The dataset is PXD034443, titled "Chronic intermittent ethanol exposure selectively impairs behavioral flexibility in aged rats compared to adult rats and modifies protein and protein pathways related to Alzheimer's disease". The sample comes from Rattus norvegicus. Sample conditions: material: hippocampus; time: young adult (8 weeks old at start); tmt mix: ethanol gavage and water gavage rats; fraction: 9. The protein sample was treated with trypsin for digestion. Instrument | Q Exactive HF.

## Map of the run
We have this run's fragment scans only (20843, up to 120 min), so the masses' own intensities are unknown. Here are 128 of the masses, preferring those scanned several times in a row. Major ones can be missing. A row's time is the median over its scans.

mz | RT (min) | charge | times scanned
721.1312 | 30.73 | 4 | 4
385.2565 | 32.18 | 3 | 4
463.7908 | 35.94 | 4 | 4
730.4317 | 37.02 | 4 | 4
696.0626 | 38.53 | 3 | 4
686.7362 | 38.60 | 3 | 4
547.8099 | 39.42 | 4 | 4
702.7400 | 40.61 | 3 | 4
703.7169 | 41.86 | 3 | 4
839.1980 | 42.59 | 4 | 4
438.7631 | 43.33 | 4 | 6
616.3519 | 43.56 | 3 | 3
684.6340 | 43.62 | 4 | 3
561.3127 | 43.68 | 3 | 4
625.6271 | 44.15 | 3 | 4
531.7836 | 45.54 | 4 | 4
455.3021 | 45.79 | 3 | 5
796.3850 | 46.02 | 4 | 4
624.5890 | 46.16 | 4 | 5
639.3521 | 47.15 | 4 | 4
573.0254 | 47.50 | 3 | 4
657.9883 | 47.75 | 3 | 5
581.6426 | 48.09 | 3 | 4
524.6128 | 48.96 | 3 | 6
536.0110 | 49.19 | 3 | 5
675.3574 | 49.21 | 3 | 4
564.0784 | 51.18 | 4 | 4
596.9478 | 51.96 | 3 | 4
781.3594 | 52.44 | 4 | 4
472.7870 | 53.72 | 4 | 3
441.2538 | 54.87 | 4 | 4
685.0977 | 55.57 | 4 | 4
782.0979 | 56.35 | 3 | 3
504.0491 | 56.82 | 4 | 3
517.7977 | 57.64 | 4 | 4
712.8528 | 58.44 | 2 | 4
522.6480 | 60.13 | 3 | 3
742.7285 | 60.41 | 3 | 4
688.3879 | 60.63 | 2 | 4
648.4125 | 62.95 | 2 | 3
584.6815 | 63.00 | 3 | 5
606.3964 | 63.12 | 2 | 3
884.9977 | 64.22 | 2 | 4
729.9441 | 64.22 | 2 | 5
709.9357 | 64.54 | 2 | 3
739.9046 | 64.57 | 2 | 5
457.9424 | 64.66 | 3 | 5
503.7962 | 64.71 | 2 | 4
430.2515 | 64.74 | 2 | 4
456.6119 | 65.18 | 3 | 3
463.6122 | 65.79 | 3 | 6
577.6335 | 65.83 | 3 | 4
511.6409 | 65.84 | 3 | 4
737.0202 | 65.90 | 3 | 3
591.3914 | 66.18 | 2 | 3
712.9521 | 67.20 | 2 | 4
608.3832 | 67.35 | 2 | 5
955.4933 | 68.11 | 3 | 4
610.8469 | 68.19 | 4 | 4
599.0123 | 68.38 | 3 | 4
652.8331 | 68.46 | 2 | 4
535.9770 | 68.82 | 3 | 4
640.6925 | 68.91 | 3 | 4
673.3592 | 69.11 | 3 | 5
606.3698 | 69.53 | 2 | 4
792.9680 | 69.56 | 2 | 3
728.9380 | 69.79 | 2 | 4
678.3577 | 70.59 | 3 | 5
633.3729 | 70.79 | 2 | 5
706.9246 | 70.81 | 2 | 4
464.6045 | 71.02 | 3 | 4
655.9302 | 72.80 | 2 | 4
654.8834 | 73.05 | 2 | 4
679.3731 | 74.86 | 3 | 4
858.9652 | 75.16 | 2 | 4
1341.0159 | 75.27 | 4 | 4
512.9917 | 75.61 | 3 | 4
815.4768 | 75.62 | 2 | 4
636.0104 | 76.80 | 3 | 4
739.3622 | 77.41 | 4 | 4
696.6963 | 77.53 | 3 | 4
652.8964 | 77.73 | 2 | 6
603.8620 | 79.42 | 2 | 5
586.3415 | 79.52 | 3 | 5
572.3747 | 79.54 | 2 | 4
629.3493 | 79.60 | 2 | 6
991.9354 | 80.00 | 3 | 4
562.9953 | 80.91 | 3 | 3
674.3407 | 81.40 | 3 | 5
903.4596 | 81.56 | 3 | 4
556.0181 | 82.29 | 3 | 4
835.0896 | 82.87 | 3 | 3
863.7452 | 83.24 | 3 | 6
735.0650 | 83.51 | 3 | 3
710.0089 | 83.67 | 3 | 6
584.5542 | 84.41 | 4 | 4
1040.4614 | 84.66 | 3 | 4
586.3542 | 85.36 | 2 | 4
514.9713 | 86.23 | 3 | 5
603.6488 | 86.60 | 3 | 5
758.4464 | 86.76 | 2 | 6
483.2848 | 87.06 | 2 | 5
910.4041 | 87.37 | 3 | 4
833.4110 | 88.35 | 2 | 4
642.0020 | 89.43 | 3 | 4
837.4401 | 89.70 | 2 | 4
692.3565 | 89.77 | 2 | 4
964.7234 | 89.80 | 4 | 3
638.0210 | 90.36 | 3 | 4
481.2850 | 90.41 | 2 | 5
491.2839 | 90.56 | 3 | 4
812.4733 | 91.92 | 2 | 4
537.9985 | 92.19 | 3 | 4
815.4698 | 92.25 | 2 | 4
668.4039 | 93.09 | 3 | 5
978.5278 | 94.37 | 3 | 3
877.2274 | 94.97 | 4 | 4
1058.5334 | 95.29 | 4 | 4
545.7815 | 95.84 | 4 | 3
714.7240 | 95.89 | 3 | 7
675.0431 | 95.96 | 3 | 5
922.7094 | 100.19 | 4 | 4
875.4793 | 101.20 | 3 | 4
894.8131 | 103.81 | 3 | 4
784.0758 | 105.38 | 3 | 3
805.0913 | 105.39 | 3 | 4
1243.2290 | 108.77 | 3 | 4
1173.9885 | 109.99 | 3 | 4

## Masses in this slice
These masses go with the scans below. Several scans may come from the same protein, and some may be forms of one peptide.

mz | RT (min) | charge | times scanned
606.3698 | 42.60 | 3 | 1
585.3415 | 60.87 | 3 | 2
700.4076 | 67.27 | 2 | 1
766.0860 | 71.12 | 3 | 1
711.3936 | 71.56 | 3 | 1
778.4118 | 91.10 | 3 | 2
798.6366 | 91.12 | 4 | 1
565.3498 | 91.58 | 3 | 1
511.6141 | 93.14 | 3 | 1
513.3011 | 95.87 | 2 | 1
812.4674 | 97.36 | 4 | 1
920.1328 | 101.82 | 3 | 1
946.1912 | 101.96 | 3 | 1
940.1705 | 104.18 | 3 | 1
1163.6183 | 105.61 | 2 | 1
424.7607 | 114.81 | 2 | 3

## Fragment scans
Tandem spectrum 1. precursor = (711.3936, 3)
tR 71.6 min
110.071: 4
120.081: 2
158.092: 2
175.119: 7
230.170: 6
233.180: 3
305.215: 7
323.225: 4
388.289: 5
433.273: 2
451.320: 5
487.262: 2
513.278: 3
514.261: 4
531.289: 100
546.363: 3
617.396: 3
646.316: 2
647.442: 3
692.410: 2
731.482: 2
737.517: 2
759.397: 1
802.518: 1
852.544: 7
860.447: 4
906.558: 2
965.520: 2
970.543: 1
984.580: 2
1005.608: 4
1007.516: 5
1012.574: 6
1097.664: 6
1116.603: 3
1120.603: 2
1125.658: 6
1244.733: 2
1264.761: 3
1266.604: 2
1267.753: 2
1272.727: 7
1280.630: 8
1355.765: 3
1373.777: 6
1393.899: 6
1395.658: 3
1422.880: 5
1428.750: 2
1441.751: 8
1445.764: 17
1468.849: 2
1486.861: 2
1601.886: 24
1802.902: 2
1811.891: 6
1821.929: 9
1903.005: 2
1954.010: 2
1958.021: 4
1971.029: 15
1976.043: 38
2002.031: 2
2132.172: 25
What each peak is: 175.119 -> y1 +R | 531.289 -> y5 | 646.316 -> y6 +D | 759.397 -> y7 +I | 860.447 -> y8 +T | 1007.516 -> y9 +F | 1120.603 -> y10 +I | 1280.630 -> y11 +C[Carbamidomethyl] | 1395.658 -> y12 +D | 737.517 -> b1 +[TMTpro]-K[TMTpro] | 852.544 -> b2 +D | 1012.574 -> b3 +C[Carbamidomethyl] | 1125.658 -> b4 +I | 1272.727 -> b5 +F | 1373.777 -> b6 +T | 1486.861 -> b7 +I | 1601.886 -> b8 +D | 158.092 -> y1-NH3 | 513.278 -> y5-H2O | 514.261 -> y5-NH3 | 1355.765 -> b6-H2O | 1468.849 -> b7-H2O | 984.580 -> a3 | 1097.664 -> a4 | 1244.733 -> a5 | 2132.172 -> precursor | 120.081 -> imm F | 305.215 -> tag ion
Interpretation: [TMTpro]-K[TMTpro]DC[Carbamidomethyl]IFTIDPSTAR (almost certain)
Protein: DIS3-like exonuclease 2 (Dis3l2, A0A0G2K6W6)

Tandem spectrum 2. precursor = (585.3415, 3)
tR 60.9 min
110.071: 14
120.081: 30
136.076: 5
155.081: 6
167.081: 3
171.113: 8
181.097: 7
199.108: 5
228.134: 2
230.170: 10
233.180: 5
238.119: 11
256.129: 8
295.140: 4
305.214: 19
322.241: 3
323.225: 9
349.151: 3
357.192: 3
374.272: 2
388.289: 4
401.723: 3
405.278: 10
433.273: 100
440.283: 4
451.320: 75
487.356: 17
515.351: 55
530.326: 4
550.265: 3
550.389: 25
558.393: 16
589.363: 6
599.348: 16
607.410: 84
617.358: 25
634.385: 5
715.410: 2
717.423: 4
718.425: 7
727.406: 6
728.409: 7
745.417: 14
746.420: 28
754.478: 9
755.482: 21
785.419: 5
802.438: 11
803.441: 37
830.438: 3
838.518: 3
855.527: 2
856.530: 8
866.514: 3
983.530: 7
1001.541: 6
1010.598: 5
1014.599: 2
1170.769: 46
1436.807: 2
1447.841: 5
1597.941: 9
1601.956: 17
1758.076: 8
What each peak is: 451.320 -> y1 +K[TMTpro] | 550.389 -> y2 +V | 607.410 -> y3 +G | 754.478 -> y4 +F | 855.527 -> y5 +T | 433.273 -> b1 +[TMTpro]-Q | 530.326 -> b2 +P | 617.358 -> b3 +S | 745.417 -> b4 +Q | 802.438 -> b5 +G | 599.348 -> b3-H2O | 727.406 -> b4-H2O | 785.419 -> b5-NH3 | 405.278 -> a1 | 589.363 -> a3 | 717.423 -> a4 | 155.081 -> int(GP) | 171.113 -> int(PT-CO) | 181.097 -> int(PT-H2O) | 199.108 -> int(PT) | 238.119 -> int(GPT-H2O) | 256.129 -> int(GPT) | 120.081 -> imm F | 305.214 -> tag ion
Interpretation: [TMTpro]-QPSQGPTFGVK[TMTpro] (almost certain)
Protein: Monofunctional C1-tetrahydrofolate synthase, mitochondrial (Mthfd1l, B2GUZ3)

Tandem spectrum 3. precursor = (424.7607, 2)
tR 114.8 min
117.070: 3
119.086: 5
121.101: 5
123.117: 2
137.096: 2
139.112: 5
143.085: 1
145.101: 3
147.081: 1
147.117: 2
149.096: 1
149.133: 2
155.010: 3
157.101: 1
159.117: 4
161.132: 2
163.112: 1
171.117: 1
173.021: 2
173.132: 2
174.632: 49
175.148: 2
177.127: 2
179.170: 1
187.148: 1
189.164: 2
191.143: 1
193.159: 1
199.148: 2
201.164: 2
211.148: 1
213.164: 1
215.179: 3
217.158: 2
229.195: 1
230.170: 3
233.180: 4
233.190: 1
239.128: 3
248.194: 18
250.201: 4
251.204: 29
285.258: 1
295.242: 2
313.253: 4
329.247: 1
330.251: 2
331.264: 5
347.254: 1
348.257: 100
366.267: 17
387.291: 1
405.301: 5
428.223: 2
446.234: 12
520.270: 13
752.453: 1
What each peak is: no ion series assigned
Interpretation: unidentified

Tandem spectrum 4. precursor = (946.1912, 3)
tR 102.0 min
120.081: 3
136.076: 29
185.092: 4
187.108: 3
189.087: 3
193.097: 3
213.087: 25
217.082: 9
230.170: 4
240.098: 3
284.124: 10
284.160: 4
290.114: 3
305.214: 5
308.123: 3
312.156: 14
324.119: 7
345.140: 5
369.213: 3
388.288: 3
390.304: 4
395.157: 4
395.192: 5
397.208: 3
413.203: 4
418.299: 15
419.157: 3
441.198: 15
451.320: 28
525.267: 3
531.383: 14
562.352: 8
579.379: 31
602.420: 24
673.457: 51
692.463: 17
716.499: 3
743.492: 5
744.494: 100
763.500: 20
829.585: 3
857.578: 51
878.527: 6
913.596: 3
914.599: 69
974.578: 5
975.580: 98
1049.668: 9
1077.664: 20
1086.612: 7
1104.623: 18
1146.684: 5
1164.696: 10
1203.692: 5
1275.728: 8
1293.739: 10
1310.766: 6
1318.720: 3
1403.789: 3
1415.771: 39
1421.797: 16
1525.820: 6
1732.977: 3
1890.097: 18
What each peak is: 451.320 -> y1 +K[TMTpro] | 579.379 -> y2 +Q | 692.463 -> y3 +L | 763.500 -> y4 +A | 878.527 -> y5 +D | 975.580 -> y6 +P | 1104.623 -> y7 +E | 1203.692 -> y8 +V | 1318.720 -> y9 +D | 1415.771 -> y10 +P | 418.299 -> b1 +[TMTpro]-L | 531.383 -> b2 +L | 602.420 -> b3 +A | 673.457 -> b4 +A | 744.494 -> b5 +A | 857.578 -> b6 +L | 914.599 -> b7 +G | 1077.664 -> b8 +Y | 1164.696 -> b9 +S | 1293.739 -> b10 +E | 1421.797 -> b11 +Q | 562.352 -> y2-NH3 | 1086.612 -> y7-H2O | 1525.820 -> y11-H2O | 1146.684 -> b9-H2O | 1275.728 -> b10-H2O | 1403.789 -> b11-H2O | 390.304 -> a1 | 716.499 -> a5 | 829.585 -> a6 | 1049.668 -> a8 | 185.092 -> int(PD-CO) | 189.087 -> int(SE-CO) | 213.087 -> int(PD) | 217.082 -> int(SE) | 284.124 -> int(PDA) | 290.114 -> int(GYS-H2O) | 308.123 -> int(GYS) | 312.156 -> int(PDV) | 345.140 -> int(SEQ) | 397.208 -> int(PDAL) | 441.198 -> int(PDVE) | 525.267 -> int(PDALQ) | 136.076 -> imm Y | 305.214 -> tag ion
Interpretation: [TMTpro]-LLAAALGYSEQPDVEPDALQK[TMTpro] (almost certain)
Protein: DIS3-like exonuclease 2 (Dis3l2, A0A0G2K6W6)

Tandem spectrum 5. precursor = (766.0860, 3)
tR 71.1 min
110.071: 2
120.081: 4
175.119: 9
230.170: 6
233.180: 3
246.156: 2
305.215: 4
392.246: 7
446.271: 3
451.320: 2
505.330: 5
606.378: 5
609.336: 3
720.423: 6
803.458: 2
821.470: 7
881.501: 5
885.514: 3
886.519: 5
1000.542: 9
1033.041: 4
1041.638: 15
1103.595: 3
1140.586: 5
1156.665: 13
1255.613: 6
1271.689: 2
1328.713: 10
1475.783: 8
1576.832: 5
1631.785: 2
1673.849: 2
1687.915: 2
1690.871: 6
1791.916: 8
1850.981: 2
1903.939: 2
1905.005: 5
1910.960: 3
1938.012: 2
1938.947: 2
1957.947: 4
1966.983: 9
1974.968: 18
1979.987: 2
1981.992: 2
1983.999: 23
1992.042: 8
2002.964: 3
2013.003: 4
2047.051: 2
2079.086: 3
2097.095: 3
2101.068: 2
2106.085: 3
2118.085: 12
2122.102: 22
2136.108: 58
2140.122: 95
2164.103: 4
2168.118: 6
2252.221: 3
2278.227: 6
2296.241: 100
What each peak is: 175.119 -> y1 +R | 246.156 -> y2 +A | 446.271 -> y4 +SL | 609.336 -> y5 +Y | 1041.638 -> y6 +K[TMTpro] | 1156.665 -> y7 +D | 1271.689 -> y8 +D | 1328.713 -> y9 +G | 1475.783 -> y10 +F | 1576.832 -> y11 +T | 1690.871 -> y12 +N | 1791.916 -> y13 +T | 1905.005 -> y14 +L | 392.246 -> b1 +[TMTpro]-S | 505.330 -> b2 +L | 606.378 -> b3 +T | 720.423 -> b4 +N | 821.470 -> b5 +T | 1140.586 -> b8 +FGD | 1255.613 -> b9 +D | 1687.915 -> b10 +K[TMTpro] | 1850.981 -> b11 +Y | 1938.012 -> b12 +S | 1673.849 -> y12-NH3 | 803.458 -> b5-H2O | 2296.241 -> precursor | 120.081 -> imm F | 305.215 -> tag ion
Interpretation: [TMTpro]-SLTNTFGDDK[TMTpro]YSLAR (almost certain)
Protein: DIS3-like exonuclease 2 (Dis3l2, A0A0G2K6W6)

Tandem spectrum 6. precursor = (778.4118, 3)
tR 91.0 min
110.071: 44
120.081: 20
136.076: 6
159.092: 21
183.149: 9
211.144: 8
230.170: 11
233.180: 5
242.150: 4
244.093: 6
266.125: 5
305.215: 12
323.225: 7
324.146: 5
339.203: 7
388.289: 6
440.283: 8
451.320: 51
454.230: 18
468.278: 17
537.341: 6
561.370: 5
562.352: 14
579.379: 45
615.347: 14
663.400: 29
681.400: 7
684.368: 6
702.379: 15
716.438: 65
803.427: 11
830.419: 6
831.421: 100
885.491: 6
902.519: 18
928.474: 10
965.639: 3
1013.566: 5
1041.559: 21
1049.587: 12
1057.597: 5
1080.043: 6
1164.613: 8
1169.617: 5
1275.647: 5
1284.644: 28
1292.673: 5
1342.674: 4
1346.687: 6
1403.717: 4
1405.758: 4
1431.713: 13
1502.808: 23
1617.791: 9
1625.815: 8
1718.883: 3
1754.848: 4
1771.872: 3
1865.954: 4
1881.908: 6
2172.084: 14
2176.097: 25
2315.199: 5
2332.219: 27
What each peak is: 451.320 -> y1 +K[TMTpro] | 579.379 -> y2 +Q | 716.438 -> y3 +H | 902.519 -> y4 +W | 1049.587 -> y5 +F | 1164.613 -> y6 +D | 1292.673 -> y7 +Q | 1405.758 -> y8 +L | 1502.808 -> y9 +P | 1718.883 -> y11 +SE | 1865.954 -> y12 +F | 468.278 -> b1 +[TMTpro]-Y | 615.347 -> b2 +F | 702.379 -> b3 +S | 831.421 -> b4 +E | 928.474 -> b5 +P | 1041.559 -> b6 +L | 1169.617 -> b7 +Q | 1284.644 -> b8 +D | 1431.713 -> b9 +F | 1617.791 -> b10 +W | 1754.848 -> b11 +H | 561.370 -> y2-H2O | 562.352 -> y2-NH3 | 885.491 -> y4-NH3 | 1275.647 -> y7-NH3 | 684.368 -> b3-H2O | 440.283 -> a1 | 803.427 -> a4 | 1013.566 -> a6 | 1403.717 -> a9 | 183.149 -> int(PL-CO) | 211.144 -> int(PL) | 242.150 -> int(LQ) | 244.093 -> int(QD) | 266.125 -> int(HQ) | 324.146 -> int(WH) | 339.203 -> int(PLQ) | 454.230 -> int(PLQD) | 110.071 -> imm H | 120.081 -> imm F | 136.076 -> imm Y | 159.092 -> imm W | 305.215 -> tag ion
Interpretation: [TMTpro]-YFSEPLQDFWHQK[TMTpro] (almost certain)
Protein: Nischarin (Nisch, Q4G017)

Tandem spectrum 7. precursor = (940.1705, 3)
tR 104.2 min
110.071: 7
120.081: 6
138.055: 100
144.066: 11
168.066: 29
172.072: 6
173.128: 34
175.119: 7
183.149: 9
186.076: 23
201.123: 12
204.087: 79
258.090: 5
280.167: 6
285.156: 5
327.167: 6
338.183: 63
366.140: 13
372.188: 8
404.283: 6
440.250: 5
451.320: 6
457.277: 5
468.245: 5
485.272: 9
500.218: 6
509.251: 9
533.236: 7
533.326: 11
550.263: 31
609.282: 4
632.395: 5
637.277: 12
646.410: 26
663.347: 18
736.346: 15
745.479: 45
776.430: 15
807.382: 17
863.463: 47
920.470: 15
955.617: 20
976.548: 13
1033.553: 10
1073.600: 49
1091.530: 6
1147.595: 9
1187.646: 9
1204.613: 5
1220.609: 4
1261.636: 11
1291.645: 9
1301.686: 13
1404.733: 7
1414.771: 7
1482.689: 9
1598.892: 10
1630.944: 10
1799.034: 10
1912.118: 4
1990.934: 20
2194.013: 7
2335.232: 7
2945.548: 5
What each peak is: 175.119 -> y1 +R | 338.183 -> y2 +Y | 550.263 -> y4 +PD | 663.347 -> y5 +I | 776.430 -> y6 +I | 863.463 -> y7 +S | 976.548 -> y8 +L | 1073.600 -> y9 +P | 1187.646 -> y10 +N | 1301.686 -> y11 +N | 1414.771 -> y12 +L | 1598.892 -> y14 +AL | 201.123 -> b2 +SI | 372.188 -> b4 +GN | 485.272 -> b5 +L | 1220.609 -> b11 | 1291.645 -> b12 +A | 1404.733 -> b13 +L | 533.236 -> y4-NH3 | 468.245 -> b5-NH3 | 173.128 -> a2 | 457.277 -> a5 | 285.156 -> int(IGN) | 500.218 -> int(PC[Carbamidomethyl]LE) | 637.277 -> int(PC[Carbamidomethyl]LEH) | 736.346 -> int(PC[Carbamidomethyl]LEHV) | 110.071 -> imm H
Interpretation: SIGNLPC[Carbamidomethyl]LEHVALLNNPLSIIPDYR (almost certain)
Protein: Nischarin (Nisch, Q4G017)

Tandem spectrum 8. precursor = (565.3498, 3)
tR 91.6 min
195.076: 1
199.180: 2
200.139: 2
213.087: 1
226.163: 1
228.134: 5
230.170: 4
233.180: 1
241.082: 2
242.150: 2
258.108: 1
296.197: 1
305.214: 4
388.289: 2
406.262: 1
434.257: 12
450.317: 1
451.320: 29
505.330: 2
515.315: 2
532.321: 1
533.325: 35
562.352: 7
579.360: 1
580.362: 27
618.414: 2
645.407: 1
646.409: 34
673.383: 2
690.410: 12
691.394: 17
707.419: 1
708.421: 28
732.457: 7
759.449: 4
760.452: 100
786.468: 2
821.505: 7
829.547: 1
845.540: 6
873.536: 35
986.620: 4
What each peak is: 451.320 -> y1 +K[TMTpro] | 226.163 -> y1(2+) | 580.362 -> y2 +E | 708.421 -> y3 +Q | 821.505 -> y4 +L | 434.257 -> b1 +[TMTpro]-E | 533.325 -> b2 +V | 646.409 -> b3 +L | 760.452 -> b4 +N | 873.536 -> b5 +L | 986.620 -> b6 +L | 562.352 -> y2-H2O | 690.410 -> y3-H2O | 691.394 -> y3-NH3 | 515.315 -> b2-H2O | 406.262 -> a1 | 505.330 -> a2 | 618.414 -> a3 | 732.457 -> a4 | 845.540 -> a5 | 200.139 -> int(LN-CO) | 228.134 -> int(LN) | 242.150 -> int(LQ) | 258.108 -> int(QE) | 305.214 -> tag ion
Interpretation: [TMTpro]-EVLNLLQEK[TMTpro] (almost certain)
Protein: Monofunctional C1-tetrahydrofolate synthase, mitochondrial (Mthfd1l, B2GUZ3)

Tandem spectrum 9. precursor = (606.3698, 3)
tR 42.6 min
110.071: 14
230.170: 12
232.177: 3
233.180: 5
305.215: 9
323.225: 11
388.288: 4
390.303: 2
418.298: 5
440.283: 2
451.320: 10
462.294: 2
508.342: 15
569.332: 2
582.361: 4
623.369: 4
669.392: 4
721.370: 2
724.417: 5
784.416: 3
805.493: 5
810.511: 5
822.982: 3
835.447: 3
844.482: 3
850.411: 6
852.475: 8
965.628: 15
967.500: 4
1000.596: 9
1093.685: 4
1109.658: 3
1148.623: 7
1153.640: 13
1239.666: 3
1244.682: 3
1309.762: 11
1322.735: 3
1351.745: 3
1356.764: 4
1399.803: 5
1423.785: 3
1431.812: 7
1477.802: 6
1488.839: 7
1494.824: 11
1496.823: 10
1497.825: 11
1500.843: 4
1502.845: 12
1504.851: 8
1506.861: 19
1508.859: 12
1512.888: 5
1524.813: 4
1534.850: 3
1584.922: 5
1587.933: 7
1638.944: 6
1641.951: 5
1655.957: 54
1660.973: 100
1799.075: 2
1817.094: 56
What each peak is: 451.320 -> y1 +K[TMTpro] | 508.342 -> y2 +G | 623.369 -> y3 +D | 724.417 -> y4 +T | 852.475 -> y5 +Q | 967.500 -> y6 +D | 1399.803 -> y7 +K[TMTpro] | 418.298 -> b1 +[TMTpro]-L | 965.628 -> b3 +K[TMTpro]D | 1093.685 -> b4 +Q | 1309.762 -> b6 +TD | 835.447 -> y5-NH3 | 390.303 -> a1 | 1817.094 -> precursor | 305.215 -> tag ion
Interpretation: [TMTpro]-LK[TMTpro]DQTDGK[TMTpro] (almost certain)
Protein: Monofunctional C1-tetrahydrofolate synthase, mitochondrial (Mthfd1l, B2GUZ3)

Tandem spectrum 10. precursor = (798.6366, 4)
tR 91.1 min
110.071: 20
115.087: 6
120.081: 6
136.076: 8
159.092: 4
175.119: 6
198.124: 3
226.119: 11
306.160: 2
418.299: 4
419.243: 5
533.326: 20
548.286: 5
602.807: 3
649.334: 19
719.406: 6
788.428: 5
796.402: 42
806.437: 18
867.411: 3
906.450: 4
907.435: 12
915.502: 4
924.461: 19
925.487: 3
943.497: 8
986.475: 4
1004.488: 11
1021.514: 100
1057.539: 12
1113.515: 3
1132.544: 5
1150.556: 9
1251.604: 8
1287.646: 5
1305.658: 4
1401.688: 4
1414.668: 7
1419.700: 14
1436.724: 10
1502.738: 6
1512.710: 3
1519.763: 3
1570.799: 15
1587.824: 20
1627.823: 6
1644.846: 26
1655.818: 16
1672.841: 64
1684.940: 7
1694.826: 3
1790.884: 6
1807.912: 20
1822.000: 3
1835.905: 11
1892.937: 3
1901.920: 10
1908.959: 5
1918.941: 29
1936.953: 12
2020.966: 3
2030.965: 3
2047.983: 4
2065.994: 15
What each peak is: no ion series assigned
Interpretation: unknown

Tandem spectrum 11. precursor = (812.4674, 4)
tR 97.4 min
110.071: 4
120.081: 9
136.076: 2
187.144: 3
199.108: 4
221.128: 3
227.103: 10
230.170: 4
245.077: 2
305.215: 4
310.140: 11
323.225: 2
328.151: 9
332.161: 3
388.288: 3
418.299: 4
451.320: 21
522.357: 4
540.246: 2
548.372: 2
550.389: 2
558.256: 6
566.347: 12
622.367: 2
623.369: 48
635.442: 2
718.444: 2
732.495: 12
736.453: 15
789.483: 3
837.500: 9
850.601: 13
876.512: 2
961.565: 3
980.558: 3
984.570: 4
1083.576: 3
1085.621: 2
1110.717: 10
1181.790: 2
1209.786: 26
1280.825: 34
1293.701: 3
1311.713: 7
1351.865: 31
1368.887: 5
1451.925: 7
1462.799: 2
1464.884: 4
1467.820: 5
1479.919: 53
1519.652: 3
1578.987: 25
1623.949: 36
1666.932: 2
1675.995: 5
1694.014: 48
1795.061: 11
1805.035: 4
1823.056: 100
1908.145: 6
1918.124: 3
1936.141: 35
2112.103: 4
What each peak is: 451.320 -> y1 +K[TMTpro] | 566.347 -> y2 +D | 623.369 -> y3 +G | 736.453 -> y4 +L | 837.500 -> y5 +T | 984.570 -> y6 +F | 1085.621 -> y7 +T | 1311.713 -> y9 +PE | 418.299 -> b1 +[TMTpro]-L | 850.601 -> b2 +K[TMTpro] | 1110.717 -> b4 +PY | 1209.786 -> b5 +V | 1280.825 -> b6 +A | 1351.865 -> b7 +A | 1479.919 -> b8 +Q | 1578.987 -> b9 +V | 1694.014 -> b10 +D | 1823.056 -> b11 +E | 1936.141 -> b12 +L | 718.444 -> y4-H2O | 1293.701 -> y9-H2O | 1675.995 -> b10-H2O | 1805.035 -> b11-H2O | 1918.124 -> b12-H2O | 1181.790 -> a5 | 1451.925 -> a8 | 1795.061 -> a11 | 1908.145 -> a12 | 199.108 -> int(PE-CO) | 227.103 -> int(PE) | 245.077 -> int(DE) | 310.140 -> int(PET-H2O) | 328.151 -> int(PET) | 120.081 -> imm F | 136.076 -> imm Y | 305.215 -> tag ion
Interpretation: [TMTpro]-LK[TMTpro]PYVAAQVDELPETFTLGDK[TMTpro] (almost certain)
Protein: Receptor-type tyrosine-protein phosphatase F (Ptprf, Q64604)

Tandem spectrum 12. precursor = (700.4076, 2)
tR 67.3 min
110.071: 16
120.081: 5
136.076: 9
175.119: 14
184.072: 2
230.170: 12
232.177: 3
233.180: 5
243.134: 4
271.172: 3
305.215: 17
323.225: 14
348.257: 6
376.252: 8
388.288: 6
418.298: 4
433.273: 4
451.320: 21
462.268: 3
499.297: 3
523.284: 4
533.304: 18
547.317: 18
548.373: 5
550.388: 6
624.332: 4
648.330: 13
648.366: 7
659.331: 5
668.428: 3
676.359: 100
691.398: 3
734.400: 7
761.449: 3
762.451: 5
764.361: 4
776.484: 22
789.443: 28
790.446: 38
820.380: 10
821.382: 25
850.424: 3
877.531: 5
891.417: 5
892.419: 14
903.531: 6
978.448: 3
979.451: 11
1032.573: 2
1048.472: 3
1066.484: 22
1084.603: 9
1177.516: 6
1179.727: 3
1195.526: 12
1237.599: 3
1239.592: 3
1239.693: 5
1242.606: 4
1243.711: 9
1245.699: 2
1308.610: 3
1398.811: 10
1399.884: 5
What each peak is: no ion series assigned
Interpretation: unidentified
Seems to contain ions of: [TMTpro]-AGNELLESSAGDDASSLR (3+, m/z 699.35): 175.119 -> y1 | 433.273 -> b2 | 462.268 -> y4 | 533.304 -> y5 | 547.317 -> b3 | 648.330 -> y6 | 676.359 -> b4 | 789.443 -> b5 | 820.380 -> y8 | 891.417 -> y9 | 978.448 -> y10

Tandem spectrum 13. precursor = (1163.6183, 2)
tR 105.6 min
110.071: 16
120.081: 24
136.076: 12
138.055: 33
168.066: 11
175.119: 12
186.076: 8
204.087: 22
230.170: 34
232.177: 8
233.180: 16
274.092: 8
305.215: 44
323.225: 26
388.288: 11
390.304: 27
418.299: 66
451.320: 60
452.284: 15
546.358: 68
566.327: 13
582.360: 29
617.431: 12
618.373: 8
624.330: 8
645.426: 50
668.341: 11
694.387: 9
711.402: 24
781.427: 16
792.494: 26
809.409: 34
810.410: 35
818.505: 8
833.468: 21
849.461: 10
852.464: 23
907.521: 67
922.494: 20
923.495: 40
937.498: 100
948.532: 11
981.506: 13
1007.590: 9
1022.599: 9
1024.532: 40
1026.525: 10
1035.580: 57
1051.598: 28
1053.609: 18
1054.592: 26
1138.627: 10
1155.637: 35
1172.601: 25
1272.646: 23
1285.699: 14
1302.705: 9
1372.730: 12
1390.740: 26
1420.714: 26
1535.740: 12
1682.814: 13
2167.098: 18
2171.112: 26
What each peak is: 451.320 -> y1 +K[TMTpro] | 582.360 -> y2 +M | 711.402 -> y3 +E | 937.498 -> y5 +PE | 1024.532 -> y6 +S | 1272.646 -> y8 +TF | 418.299 -> b1 +[TMTpro]-I | 546.358 -> b2 +Q | 645.426 -> b3 +V | 792.494 -> b4 +F | 907.521 -> b5 +D | 1054.592 -> b6 +F | 1155.637 -> b7 +T | 1302.705 -> b8 +F | 390.304 -> a1 | 617.431 -> a3 | 120.081 -> imm F | 305.215 -> tag ion
Interpretation: [TMTpro]-IQVFDFTFSPEEMK[TMTpro] (almost certain)
Protein: Aldo-keto reductase family 1 member A1 (Akr1a1, P51635)

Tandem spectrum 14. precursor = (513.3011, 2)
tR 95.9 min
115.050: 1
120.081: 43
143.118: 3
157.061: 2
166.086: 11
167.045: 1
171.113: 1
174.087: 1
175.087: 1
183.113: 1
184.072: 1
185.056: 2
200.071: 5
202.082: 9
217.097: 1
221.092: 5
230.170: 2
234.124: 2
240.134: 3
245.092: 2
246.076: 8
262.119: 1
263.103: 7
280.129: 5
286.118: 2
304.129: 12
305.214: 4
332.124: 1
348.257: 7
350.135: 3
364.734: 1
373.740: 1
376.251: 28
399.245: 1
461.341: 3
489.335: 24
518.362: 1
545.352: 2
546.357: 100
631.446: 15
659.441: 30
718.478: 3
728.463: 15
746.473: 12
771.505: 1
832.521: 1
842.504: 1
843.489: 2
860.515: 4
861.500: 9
What each peak is: 166.086 -> y1 +F | 280.129 -> y2 +N | 376.251 -> b1 +[TMTpro]-A | 489.335 -> b2 +L | 546.357 -> b3 +G | 659.441 -> b4 +L | 746.473 -> b5 +S | 860.515 -> b6 +N | 262.119 -> y2-H2O | 263.103 -> y2-NH3 | 350.135 -> y3-NH3 | 728.463 -> b5-H2O | 842.504 -> b6-H2O | 843.489 -> b6-NH3 | 348.257 -> a1 | 461.341 -> a2 | 518.362 -> a3 | 631.446 -> a4 | 718.478 -> a5 | 832.521 -> a6 | 143.118 -> int(LG-CO) | 171.113 -> int(LG) | 174.087 -> int(SN-CO) | 184.072 -> int(SN-H2O) | 202.082 -> int(SN) | 120.081 -> imm F | 305.214 -> tag ion
Interpretation: [TMTpro]-ALGLSNF (almost certain)
Protein: Aldo-keto reductase family 1 member A1 (Akr1a1, P51635)

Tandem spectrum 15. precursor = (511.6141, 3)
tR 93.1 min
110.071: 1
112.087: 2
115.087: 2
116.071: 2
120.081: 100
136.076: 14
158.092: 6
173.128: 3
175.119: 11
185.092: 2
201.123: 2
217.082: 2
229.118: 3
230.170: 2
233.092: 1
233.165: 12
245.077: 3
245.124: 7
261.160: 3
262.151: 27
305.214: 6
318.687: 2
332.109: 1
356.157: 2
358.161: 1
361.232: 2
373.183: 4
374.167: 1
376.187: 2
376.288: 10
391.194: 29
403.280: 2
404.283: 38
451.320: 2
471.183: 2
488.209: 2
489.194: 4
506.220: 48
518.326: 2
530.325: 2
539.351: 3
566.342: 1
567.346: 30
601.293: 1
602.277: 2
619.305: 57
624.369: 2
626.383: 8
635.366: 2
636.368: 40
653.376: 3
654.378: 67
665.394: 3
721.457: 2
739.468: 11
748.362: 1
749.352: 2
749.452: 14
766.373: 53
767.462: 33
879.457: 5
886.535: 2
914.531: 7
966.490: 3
What each peak is: 175.119 -> y1 +R | 262.151 -> y2 +S | 391.194 -> y3 +E | 506.220 -> y4 +D | 619.305 -> y5 +L | 766.373 -> y6 +F | 879.457 -> y7 +L | 966.490 -> y8 +S | 404.283 -> b1 +[TMTpro]-V | 567.346 -> b2 +Y | 654.378 -> b3 +S | 767.462 -> b4 +L | 914.531 -> b5 +F | 158.092 -> y1-NH3 | 245.124 -> y2-NH3 | 373.183 -> y3-H2O | 374.167 -> y3-NH3 | 488.209 -> y4-H2O | 489.194 -> y4-NH3 | 601.293 -> y5-H2O | 602.277 -> y5-NH3 | 748.362 -> y6-H2O | 749.352 -> y6-NH3 | 636.368 -> b3-H2O | 749.452 -> b4-H2O | 376.288 -> a1 | 539.351 -> a2 | 626.383 -> a3 | 739.468 -> a4 | 886.535 -> a5 | 173.128 -> int(SL-CO) | 201.123 -> int(SL) | 217.082 -> int(ES) | 229.118 -> int(LD) | 233.165 -> int(LF-CO) | 245.077 -> int(DE) | 261.160 -> int(LF) | 332.109 -> int(DES) | 358.161 -> int(LDE) | 376.187 -> int(FLD) | 112.087 -> imm R-NH3 | 120.081 -> imm F | 136.076 -> imm Y | 305.214 -> tag ion
Interpretation: [TMTpro]-VYSLFLDESR (almost certain)
Protein: RuvB-like helicase (Ruvbl2, A0A8I6AAZ0)

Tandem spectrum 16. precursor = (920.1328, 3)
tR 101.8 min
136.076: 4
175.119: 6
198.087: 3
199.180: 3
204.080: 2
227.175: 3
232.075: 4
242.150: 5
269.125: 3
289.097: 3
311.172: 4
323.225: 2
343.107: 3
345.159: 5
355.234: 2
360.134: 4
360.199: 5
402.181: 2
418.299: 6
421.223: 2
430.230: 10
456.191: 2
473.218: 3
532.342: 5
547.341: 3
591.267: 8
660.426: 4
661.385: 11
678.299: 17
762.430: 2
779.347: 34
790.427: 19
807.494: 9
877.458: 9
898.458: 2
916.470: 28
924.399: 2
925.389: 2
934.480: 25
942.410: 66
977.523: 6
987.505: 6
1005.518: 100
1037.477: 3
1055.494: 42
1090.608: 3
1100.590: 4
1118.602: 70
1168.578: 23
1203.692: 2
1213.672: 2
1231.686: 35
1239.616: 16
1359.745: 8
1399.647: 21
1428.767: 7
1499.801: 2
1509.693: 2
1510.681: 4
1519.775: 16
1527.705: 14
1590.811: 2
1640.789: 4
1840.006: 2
What each peak is: 175.119 -> y1 +R | 360.199 -> y3 +GQ | 591.267 -> y5 +C[Carbamidomethyl]A | 678.299 -> y6 +S | 779.347 -> y7 +T | 942.410 -> y8 +Y | 1055.494 -> y9 +L | 1168.578 -> y10 +L | 1239.616 -> y11 +A | 1399.647 -> y12 +C[Carbamidomethyl] | 1527.705 -> y13 +Q | 1640.789 -> y14 +L | 418.299 -> b1 +[TMTpro]-L | 532.342 -> b2 +N | 661.385 -> b3 +E | 790.427 -> b4 +E | 877.458 -> b5 +S | 934.480 -> b6 +G | 1005.518 -> b7 +A | 1118.602 -> b8 +L | 1231.686 -> b9 +L | 1359.745 -> b10 +Q | 1519.775 -> b11 +C[Carbamidomethyl] | 1590.811 -> b12 +A | 924.399 -> y8-H2O | 925.389 -> y8-NH3 | 1037.477 -> y9-H2O | 1509.693 -> y13-H2O | 1510.681 -> y13-NH3 | 916.470 -> b6-H2O | 987.505 -> b7-H2O | 1100.590 -> b8-H2O | 1213.672 -> b9-H2O | 762.430 -> a4 | 977.523 -> a7 | 1090.608 -> a8 | 1203.692 -> a9 | 199.180 -> int(LL-CO) | 204.080 -> int(C[Carbamidomethyl]A-CO) | 227.175 -> int(LL) | 232.075 -> int(C[Carbamidomethyl]A) | 242.150 -> int(LQ) | 289.097 -> int(QC[Carbamidomethyl]) | 345.159 -> int(C[Carbamidomethyl]AL) | 355.234 -> int(LLQ) | 360.134 -> int(QC[Carbamidomethyl]A) | 402.181 -> int(LQC[Carbamidomethyl]) | 473.218 -> int(LQC[Carbamidomethyl]A) | 136.076 -> imm Y
Interpretation: [TMTpro]-LNEESGALLQC[Carbamidomethyl]ALLYTSC[Carbamidomethyl]AGQR (almost certain)
Protein: SEC24 homolog C, COPII coat complex component (Sec24c, A0A0G2K626)

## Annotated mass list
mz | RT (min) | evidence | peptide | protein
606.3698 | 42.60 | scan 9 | [TMTpro]-LK[TMTpro]DQTDGK[TMTpro] | Mthfd1l
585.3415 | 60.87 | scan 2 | [TMTpro]-QPSQGPTFGVK[TMTpro] | Mthfd1l
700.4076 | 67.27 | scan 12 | no label | -
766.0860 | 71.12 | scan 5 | [TMTpro]-SLTNTFGDDK[TMTpro]YSLAR | Dis3l2
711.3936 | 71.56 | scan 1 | [TMTpro]-K[TMTpro]DC[Carbamidomethyl]IFTIDPSTAR | Dis3l2
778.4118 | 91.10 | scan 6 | [TMTpro]-YFSEPLQDFWHQK[TMTpro] | Nisch
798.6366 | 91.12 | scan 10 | no label | -
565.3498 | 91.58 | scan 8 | [TMTpro]-EVLNLLQEK[TMTpro] | Mthfd1l
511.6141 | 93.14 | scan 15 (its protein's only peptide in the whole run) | [TMTpro]-VYSLFLDESR | Ruvbl2 (rests on one peptide)
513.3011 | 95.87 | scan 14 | [TMTpro]-ALGLSNF | Akr1a1
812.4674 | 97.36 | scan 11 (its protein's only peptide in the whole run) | [TMTpro]-LK[TMTpro]PYVAAQVDELPETFTLGDK[TMTpro] | Ptprf (rests on one peptide)
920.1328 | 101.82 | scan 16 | [TMTpro]-LNEESGALLQC[Carbamidomethyl]ALLYTSC[Carbamidomethyl]AGQR | Sec24c
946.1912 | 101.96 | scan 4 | [TMTpro]-LLAAALGYSEQPDVEPDALQK[TMTpro] | Dis3l2
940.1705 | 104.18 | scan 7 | SIGNLPC[Carbamidomethyl]LEHVALLNNPLSIIPDYR | Nisch
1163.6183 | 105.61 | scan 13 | [TMTpro]-IQVFDFTFSPEEMK[TMTpro] | Akr1a1
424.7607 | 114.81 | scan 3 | no label | -

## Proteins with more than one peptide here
- Scans 1, 4 and 5: 3 peptides of DIS3-like exonuclease 2 (Dis3l2, A0A0G2K6W6). These scans cover residues 388-400, 655-669 and 726-746 of its 890 residues.
- Scans 2, 8 and 9: 3 peptides of Monofunctional C1-tetrahydrofolate synthase, mitochondrial (Mthfd1l, B2GUZ3). These scans cover residues 83-91, 405-412 and 453-463 of its 977 residues.
- Scans 6 and 7: 2 peptides of Nischarin (Nisch, Q4G017). These scans cover residues 398-422 and 1196-1208 of its 1502 residues.
- Scans 13 and 14: 2 peptides of Aldo-keto reductase family 1 member A1 (Akr1a1, P51635). These scans cover residues 158-164 and 274-287 of its 325 residues.